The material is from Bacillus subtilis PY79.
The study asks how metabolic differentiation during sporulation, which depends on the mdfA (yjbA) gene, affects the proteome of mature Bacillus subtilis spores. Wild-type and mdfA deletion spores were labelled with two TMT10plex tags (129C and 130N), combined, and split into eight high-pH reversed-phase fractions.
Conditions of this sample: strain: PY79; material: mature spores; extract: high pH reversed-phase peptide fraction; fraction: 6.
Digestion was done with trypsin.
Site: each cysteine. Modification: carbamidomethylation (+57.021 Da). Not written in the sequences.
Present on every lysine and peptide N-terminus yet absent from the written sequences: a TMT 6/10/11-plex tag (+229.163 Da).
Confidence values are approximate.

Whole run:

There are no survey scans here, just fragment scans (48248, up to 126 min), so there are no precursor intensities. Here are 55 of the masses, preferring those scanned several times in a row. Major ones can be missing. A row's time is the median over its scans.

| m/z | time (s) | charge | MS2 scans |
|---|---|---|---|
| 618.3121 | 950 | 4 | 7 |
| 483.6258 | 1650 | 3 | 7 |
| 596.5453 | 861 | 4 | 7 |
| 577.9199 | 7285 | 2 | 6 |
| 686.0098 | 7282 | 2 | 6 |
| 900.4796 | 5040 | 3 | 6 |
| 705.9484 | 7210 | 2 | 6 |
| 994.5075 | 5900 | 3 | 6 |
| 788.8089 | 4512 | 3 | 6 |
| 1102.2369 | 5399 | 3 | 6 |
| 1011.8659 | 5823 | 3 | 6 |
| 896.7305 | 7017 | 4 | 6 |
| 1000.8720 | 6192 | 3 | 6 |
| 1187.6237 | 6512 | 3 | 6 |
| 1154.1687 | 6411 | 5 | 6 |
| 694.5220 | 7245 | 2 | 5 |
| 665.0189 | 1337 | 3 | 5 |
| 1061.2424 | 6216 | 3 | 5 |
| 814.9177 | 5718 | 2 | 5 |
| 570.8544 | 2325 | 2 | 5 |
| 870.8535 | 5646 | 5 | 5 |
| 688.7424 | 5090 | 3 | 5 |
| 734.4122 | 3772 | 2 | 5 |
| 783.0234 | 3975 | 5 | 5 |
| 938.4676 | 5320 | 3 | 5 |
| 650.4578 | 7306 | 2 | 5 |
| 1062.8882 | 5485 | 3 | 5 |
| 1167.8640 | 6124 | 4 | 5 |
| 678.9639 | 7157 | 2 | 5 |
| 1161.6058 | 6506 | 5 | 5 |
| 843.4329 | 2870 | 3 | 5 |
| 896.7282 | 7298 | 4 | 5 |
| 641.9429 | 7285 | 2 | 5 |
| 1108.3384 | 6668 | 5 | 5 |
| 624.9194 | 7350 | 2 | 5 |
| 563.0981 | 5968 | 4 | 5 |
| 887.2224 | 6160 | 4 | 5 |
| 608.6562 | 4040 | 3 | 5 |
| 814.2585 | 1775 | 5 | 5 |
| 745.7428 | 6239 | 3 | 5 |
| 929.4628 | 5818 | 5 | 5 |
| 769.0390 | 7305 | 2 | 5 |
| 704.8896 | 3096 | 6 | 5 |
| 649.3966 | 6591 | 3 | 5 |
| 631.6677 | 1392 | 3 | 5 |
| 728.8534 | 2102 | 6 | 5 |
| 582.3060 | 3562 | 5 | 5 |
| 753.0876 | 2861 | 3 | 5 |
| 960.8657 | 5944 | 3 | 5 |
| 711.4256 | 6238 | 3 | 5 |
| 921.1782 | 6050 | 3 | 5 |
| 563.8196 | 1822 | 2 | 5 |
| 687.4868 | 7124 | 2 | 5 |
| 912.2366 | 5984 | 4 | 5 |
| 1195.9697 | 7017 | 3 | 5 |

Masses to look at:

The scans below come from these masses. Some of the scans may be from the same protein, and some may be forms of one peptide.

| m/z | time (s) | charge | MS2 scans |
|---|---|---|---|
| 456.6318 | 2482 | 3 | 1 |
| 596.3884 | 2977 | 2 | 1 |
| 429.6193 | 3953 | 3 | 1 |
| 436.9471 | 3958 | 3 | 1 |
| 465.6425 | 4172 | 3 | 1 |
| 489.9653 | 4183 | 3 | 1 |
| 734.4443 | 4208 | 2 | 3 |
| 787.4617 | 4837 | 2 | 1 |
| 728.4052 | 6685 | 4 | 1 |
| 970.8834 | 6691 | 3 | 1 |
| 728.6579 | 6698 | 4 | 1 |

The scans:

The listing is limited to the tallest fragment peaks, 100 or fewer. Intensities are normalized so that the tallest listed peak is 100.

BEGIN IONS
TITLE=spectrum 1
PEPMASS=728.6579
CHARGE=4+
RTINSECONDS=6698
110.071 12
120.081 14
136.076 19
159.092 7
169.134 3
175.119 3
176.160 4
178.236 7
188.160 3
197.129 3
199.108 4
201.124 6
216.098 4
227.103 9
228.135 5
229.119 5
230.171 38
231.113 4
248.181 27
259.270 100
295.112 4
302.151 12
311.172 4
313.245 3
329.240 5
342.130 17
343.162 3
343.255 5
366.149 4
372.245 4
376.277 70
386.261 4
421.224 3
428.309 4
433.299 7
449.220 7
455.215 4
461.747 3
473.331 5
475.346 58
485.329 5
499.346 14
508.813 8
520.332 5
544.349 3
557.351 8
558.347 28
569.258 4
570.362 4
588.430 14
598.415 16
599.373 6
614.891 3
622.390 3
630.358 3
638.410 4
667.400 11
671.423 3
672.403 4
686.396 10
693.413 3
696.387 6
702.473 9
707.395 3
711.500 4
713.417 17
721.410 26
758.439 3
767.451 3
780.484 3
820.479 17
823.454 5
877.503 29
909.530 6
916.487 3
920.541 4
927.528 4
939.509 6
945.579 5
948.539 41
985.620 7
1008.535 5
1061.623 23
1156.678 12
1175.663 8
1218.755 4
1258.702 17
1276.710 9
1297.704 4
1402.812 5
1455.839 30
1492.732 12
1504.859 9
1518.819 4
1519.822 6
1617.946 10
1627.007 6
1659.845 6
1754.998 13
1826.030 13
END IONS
Leading candidate: LSQYVGALNTIM(+15.99)FAPEDLNLVK with an M+1 precursor
Certainty: high
From: DNA replication and repair protein RecF (recF, P05651)
Fragment annotation: y1 +K 376.277; y2 +V 475.346; y3 +L 588.430; y4 +N 702.473; y8 1156.678; b1 +L 343.255; b3 +SQ 558.347; b4 +Y 721.410; b5 +V 820.479; b6 +G 877.503; b7 +A 948.539; b8 +L 1061.623; b9 +N 1175.663; b10 +T 1276.710; b10-H2O 1258.702; b12-H2O 1518.819; a4 693.413; a7 920.541; VGA internal 228.135; PED internal 342.130; DLN internal 343.162; M(+15.99)FA internal 366.149; PEDL internal 455.215; PEDLN internal 569.258; F immonium 120.081; Y immonium 136.076; intact tag 230.171; b12-H2O isotope 1519.822

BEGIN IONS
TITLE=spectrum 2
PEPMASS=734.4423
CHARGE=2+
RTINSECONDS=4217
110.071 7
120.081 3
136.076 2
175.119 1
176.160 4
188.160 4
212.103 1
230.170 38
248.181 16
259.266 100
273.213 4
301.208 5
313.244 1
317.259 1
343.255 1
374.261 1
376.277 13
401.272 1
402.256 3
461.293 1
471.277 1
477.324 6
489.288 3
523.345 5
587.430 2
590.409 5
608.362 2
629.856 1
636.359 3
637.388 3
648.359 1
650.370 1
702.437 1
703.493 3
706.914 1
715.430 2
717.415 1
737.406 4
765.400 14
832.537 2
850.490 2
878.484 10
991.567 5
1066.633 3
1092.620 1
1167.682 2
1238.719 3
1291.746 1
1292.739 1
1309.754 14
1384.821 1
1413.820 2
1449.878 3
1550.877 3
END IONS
Leading candidate: ATSFELLTK
Certainty: high
From: Lysine--tRNA ligase (lysS, P37477)
Fragment annotation: y1 +K 376.277; y2 +T 477.324; y3 +L 590.409; y4 +L 703.493; y5 +E 832.537; y7 +SF 1066.633; y8 +T 1167.682; b1 +A 301.208; b2 +T 402.256; b3 +S 489.288; b4 +F 636.359; b5 +E 765.400; b6 +L 878.484; b7 +L 991.567; b8 +T 1092.620; b3-H2O 471.277; a1 273.213; a2 374.261; a3 461.293; a4 608.362; a5 737.406; a6 850.490; F immonium 120.081; intact tag 230.170

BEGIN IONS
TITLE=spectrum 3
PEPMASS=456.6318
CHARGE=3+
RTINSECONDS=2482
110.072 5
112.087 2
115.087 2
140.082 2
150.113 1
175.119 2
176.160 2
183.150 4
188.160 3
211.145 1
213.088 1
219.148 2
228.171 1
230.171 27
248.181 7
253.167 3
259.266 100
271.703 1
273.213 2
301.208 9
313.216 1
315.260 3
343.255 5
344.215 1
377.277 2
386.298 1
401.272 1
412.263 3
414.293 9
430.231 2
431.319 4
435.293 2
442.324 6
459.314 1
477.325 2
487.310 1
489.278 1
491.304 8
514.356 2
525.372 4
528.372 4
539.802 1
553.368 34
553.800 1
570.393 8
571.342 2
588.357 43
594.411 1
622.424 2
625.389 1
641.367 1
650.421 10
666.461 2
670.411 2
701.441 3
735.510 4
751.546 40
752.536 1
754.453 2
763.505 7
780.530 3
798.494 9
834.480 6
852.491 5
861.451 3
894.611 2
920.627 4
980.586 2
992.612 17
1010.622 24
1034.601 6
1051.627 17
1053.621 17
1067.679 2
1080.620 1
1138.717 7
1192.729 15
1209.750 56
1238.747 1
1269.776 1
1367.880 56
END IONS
Leading candidate: ALRPLPDK
Certainty: high
From: Lysine--tRNA ligase (lysS, P37477)
Fragment annotation: y2 +DK 491.304; y3 +P 588.357; y4 +L 701.441; y5 +P 798.494; y7 +LR 1067.679; b1 +A 301.208; b2 +L 414.293; b3 +R 570.393; b5 +PL 780.530; b7 +PD 992.612; b3-NH3 553.368; b4-NH3 650.421; b5-NH3 763.505; a1 273.213; a2 386.298; a5 752.536; p 1367.880; R-NH3 immonium 112.087; intact tag 230.171

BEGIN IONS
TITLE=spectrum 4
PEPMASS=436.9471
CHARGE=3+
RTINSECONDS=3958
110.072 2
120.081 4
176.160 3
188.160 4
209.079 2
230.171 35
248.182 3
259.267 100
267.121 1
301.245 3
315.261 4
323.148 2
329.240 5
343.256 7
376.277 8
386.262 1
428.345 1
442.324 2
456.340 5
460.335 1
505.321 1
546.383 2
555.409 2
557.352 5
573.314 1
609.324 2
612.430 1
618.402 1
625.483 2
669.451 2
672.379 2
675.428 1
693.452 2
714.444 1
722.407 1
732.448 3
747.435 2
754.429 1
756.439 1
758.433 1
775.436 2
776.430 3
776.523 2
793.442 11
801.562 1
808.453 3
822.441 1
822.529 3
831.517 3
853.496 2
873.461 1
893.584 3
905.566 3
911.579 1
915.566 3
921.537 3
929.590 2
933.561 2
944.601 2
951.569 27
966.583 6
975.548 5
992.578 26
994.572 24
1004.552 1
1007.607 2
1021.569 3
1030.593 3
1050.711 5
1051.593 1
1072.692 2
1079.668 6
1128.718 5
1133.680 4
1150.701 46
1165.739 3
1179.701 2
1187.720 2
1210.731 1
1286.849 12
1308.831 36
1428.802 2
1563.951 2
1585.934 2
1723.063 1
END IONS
Leading candidate: LIVGGLEK, carrying a sodium ion in place of a proton (+21.982 Da) at an undetermined site
Certainty: low
From: Lysine--tRNA ligase (lysS, P37477), if the peptide is right
Fragment annotation: y1 +K 376.277; y5 754.429; y6 +V 853.496; y7 +I 966.583; b1 +L 343.256; b2 +I 456.340; b3 +V 555.409; b4 +G 612.430; b5 +G 669.451; b7 +LE(+21.98) 933.561; a1 315.261; a2 428.345; a7 905.566; p 1308.831; intact tag 230.171

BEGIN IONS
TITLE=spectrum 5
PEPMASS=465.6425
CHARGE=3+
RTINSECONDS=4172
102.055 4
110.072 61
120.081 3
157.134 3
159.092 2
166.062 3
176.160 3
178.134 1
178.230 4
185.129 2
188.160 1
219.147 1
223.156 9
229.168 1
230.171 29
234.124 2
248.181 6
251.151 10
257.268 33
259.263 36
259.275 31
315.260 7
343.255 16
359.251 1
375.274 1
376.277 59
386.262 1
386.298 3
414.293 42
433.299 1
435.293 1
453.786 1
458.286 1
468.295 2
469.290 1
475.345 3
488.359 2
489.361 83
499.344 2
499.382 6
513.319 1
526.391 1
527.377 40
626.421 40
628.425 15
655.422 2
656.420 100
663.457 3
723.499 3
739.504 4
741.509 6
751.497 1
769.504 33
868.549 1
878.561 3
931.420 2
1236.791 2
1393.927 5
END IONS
Leading candidate: IAIELHLK
Certainty: high
From: Lysine--tRNA ligase (lysS, P37477)
Fragment annotation: y1 +K 376.277; y2 +L 489.361; y3 +H 626.421; y4 +L 739.504; y5 +E 868.549; b1 +I 343.255; b2 +A 414.293; b3 +I 527.377; b4 +E 656.420; b5 +L 769.504; b6++ +H 453.786; y1-NH3 359.251; b5-H2O 751.497; a1 315.260; a2 386.298; a3 499.382; a4 628.425; a5 741.509; AI-CO internal 157.134; AI internal 185.129; LH-CO internal 223.156; LH internal 251.151; E immonium 102.055; H immonium 110.072; intact tag 230.171

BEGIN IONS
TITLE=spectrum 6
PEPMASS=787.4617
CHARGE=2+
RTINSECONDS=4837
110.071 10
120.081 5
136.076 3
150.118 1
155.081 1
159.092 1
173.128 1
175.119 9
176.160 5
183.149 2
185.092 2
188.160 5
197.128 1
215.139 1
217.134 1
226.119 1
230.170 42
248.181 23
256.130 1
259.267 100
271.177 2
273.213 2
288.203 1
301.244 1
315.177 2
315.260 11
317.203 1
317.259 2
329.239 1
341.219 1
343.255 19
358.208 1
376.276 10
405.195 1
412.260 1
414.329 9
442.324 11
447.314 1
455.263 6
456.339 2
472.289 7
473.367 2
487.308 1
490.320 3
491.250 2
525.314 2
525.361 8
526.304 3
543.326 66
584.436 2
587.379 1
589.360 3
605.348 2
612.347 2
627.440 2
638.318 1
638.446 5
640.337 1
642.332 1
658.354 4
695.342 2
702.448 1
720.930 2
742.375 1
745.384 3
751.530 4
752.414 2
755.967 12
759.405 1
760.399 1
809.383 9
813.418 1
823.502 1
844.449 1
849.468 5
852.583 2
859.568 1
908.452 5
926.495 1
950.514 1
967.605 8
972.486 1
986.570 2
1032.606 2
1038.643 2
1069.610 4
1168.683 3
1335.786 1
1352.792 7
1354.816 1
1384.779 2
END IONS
Leading candidate: LVM(+15.99)LLTN(+0.98)APSIR
Certainty: high
From: Lysine--tRNA ligase (lysS, P37477)
Fragment annotation: y1 +R 175.119; y2 +I 288.203; y4 +PS 472.289; y5 +A 543.326; y6 +N(+0.98) 658.354; y7 +T 759.405; b1 +L 343.255; b2 +V 442.324; b3 +M(+15.99) 589.360; b4 +L 702.448; y2-NH3 271.177; y3-NH3 358.208; y4-NH3 455.263; y5-H2O 525.314; y5-NH3 526.304; y6-H2O 640.337; y7-NH3 742.375; b3-CH4SO 525.361; b4-CH4SO 638.446; b5-CH4SO 751.530; b6-CH4SO 852.583; b7-CH4SO 967.605; b8-CH4SO 1038.643; a1 315.260; a2 414.329; APS internal 256.130; intact tag 230.170

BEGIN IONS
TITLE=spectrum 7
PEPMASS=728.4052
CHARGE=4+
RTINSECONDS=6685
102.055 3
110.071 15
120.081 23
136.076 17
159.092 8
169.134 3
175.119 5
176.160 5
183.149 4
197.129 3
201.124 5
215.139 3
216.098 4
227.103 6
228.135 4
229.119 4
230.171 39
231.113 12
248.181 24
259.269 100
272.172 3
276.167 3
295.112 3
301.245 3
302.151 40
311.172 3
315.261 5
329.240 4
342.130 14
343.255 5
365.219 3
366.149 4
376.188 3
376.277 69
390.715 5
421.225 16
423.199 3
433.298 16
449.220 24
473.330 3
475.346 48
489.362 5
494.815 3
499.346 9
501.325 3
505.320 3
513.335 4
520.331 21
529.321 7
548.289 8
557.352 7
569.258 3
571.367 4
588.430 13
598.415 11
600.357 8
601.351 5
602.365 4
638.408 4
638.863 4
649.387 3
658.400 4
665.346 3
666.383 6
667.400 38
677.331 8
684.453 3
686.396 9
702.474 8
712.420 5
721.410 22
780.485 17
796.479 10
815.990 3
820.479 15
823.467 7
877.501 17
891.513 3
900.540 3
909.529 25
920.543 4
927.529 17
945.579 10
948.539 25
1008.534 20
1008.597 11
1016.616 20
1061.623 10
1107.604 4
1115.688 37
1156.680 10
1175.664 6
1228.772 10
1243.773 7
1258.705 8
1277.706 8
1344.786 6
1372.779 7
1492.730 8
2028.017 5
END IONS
Leading candidate: LSQYVGALNTIM(+15.99)FAPEDLNLVK
Certainty: high
From: DNA replication and repair protein RecF (recF, P05651)
Fragment annotation: y1 +K 376.277; y2 +V 475.346; y3 +L 588.430; y4 +N 702.474; y8 1156.680; b1 +L 343.255; b4 +SQY 721.410; b5 +V 820.479; b6 +G 877.501; b7 +A 948.539; b8 +L 1061.623; b9 +N 1175.664; b10-H2O 1258.705; b11-NH3 1372.779; a1 315.261; a7 920.543; VGA internal 228.135; PED internal 342.130; M(+15.99)FA internal 366.149; PEDLN internal 569.258; E immonium 102.055; F immonium 120.081; Y immonium 136.076; intact tag 230.171

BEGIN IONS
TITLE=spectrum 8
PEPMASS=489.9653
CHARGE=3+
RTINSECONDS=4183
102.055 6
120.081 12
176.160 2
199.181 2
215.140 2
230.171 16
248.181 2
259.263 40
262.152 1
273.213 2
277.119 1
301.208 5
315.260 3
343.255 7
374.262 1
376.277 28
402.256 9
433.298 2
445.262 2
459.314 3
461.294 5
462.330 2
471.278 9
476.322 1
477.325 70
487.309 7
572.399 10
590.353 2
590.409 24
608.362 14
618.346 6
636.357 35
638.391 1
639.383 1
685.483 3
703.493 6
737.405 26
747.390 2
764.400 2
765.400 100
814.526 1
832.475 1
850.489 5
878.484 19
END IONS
The same neutral mass as scan 2, in a different charge state. Recurring here: that scan's b2, b4, b5, b6, y1, y2, y3 and y4.
Leading candidate: ATSFELLTK
Certainty: high
From: Lysine--tRNA ligase (lysS, P37477)
Fragment annotation: y1 +K 376.277; y2 +T 477.325; y3 +L 590.409; y4 +L 703.493; b1 +A 301.208; b2 +T 402.256; b4 +SF 636.357; b5 +E 765.400; b6 +L 878.484; y2-H2O 459.314; y3-H2O 572.399; y4-H2O 685.483; y5-H2O 814.526; b3-H2O 471.278; b4-H2O 618.346; b5-H2O 747.390; a1 273.213; a2 374.262; a3 461.294; a4 608.362; a5 737.405; a6 850.489; LT internal 215.140; FE internal 277.119; E immonium 102.055; F immonium 120.081; intact tag 230.171

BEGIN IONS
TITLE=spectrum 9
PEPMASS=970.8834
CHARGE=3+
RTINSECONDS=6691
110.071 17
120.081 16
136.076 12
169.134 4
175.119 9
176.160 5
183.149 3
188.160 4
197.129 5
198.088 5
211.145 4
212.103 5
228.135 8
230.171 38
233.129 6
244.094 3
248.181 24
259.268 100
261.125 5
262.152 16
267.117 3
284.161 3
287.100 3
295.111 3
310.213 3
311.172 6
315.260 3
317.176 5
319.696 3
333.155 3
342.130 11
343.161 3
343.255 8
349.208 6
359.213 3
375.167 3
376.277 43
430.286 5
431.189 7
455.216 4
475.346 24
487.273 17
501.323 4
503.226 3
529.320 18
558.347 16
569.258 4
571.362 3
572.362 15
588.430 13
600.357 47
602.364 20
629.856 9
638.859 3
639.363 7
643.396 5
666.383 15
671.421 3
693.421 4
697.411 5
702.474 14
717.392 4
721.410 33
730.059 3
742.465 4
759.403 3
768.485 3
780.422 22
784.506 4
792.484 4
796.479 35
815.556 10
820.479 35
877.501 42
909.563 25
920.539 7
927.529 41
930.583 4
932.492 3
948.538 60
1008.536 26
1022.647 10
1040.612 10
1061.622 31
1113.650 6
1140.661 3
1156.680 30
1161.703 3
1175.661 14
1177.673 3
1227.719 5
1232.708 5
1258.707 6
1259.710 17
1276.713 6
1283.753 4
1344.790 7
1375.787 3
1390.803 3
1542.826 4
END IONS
Same neutral mass as scan 7, at another charge and at about the same time. Shared peaks include scan 7's b7, b8, b9, y1, y2, y3, y4 and y8.
Leading candidate: LSQYVGALNTIM(+15.99)FAPEDLNLVK
Certainty: fairly high
From: DNA replication and repair protein RecF (recF, P05651)
Fragment annotation: y1 +K 376.277; y2 +V 475.346; y3 +L 588.430; y4 +N 702.474; y5 +L 815.556; y6 +D 930.583; y8 +PE 1156.680; y9 +A 1227.719; b1 +L 343.255; b2 +S 430.286; b3 +Q 558.347; b4 +Y 721.410; b5 +V 820.479; b6 +G 877.501; b7 +A 948.538; b8 +L 1061.622; b9 +N 1175.661; b10 +T 1276.713; b10-H2O 1258.707; a1 315.260; a5 792.484; a7 920.539; VGA internal 228.135; PED internal 342.130; DLN internal 343.161; PEDL internal 455.216; PEDLN internal 569.258; F immonium 120.081; Y immonium 136.076; intact tag 230.171

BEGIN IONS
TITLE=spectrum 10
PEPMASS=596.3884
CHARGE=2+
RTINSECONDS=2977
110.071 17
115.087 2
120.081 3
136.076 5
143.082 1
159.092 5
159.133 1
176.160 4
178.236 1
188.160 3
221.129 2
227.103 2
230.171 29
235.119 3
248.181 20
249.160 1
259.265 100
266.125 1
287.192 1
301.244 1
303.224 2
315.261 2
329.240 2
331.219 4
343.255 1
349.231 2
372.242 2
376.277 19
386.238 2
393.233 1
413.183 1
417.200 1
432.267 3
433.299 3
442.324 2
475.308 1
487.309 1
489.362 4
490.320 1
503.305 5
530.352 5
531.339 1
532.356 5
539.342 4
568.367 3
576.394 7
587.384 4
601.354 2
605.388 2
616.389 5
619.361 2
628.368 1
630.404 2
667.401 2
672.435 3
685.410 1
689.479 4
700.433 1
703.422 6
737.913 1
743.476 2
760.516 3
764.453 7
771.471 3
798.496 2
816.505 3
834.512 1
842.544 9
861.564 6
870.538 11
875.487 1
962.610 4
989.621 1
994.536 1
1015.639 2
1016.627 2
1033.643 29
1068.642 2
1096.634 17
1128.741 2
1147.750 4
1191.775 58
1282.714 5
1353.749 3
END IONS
Leading candidate: TTALSLK
Certainty: high
From: DNA replication and repair protein RecF (recF, P05651)
Fragment annotation: y1 +K 376.277; y2 +L 489.362; y3 +S 576.394; y4 +L 689.479; y5 +A 760.516; y6 +T 861.564; b1 +T 331.219; b2 +T 432.267; b3 +A 503.305; b4 +L 616.389; b5 +S 703.422; b6 +L 816.505; b5-H2O 685.410; b6-H2O 798.496; a1 303.224; a3 475.308; p-H2O++ 587.384; p 1191.775; intact tag 230.171

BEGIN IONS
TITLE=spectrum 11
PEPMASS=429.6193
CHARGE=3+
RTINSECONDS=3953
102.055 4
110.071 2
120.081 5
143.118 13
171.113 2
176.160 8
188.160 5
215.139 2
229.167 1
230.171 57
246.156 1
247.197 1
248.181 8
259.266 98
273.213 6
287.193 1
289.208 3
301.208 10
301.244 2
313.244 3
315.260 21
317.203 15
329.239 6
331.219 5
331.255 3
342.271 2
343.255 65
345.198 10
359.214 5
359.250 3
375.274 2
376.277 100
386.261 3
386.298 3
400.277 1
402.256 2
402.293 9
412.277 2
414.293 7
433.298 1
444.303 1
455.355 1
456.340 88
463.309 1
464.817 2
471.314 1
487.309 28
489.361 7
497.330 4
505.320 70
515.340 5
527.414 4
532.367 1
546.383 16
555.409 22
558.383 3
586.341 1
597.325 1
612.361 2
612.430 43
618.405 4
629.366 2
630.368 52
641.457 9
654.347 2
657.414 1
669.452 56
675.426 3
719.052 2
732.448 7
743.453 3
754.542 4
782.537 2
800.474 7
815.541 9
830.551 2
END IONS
Leading candidate: LIVGGLEK
Certainty: high
From: Lysine--tRNA ligase (lysS, P37477)
Fragment annotation: y1 +K 376.277; y2 +E 505.320; y3 +L 618.405; y4 +G 675.426; y5 +G 732.448; b1 +L 343.255; b2 +I 456.340; b3 +V 555.409; b4 +G 612.430; b5 +G 669.452; b6 +L 782.537; y1-NH3 359.250; y2-H2O 487.309; y4-H2O 657.414; a1 315.260; a3 527.414; a5 641.457; a6 754.542; GL-CO internal 143.118; GL internal 171.113; E immonium 102.055; intact tag 230.171
Looks chimeric with: ALTDLGIK, 3+, precursor 430.28. Ions: b2 414.293; y2 489.361; b3 515.340; y3 546.383; b4 630.368; b5 743.453; b6 800.474

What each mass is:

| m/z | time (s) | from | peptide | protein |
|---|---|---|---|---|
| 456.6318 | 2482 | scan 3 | ALRPLPDK | lysS |
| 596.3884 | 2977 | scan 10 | TTALSLK | recF |
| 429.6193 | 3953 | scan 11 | LIVGGLEK | lysS |
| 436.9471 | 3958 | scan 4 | LIVGGLEK with a sodium ion in place of a proton (+21.982 Da) (unlocalised) (only a guess) | lysS, if the peptide is right |
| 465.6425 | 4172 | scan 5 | IAIELHLK | lysS |
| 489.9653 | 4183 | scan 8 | ATSFELLTK | lysS |
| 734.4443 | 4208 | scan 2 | ATSFELLTK | lysS |
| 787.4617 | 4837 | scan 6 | LVM(+15.99)LLTN(+0.98)APSIR | lysS |
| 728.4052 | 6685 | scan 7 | LSQYVGALNTIM(+15.99)FAPEDLNLVK | recF |
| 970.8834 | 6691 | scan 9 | LSQYVGALNTIM(+15.99)FAPEDLNLVK | recF |
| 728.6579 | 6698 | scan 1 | LSQYVGALNTIM(+15.99)FAPEDLNLVK with an M+1 precursor | recF |

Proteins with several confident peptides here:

- Scans 1, 7, 9 and 10: 2 peptides of DNA replication and repair protein RecF (recF, P05651). These scans cover residues 104-125 and 290-296 of its 370 residues.
- Scans 2, 3, 5, 6, 8 and 11: 5 peptides of Lysine--tRNA ligase (lysS, P37477). These scans cover residues 136-152, 234-241, 243-250 and 477-488 of its 499 residues. Scan 4 may belong here too.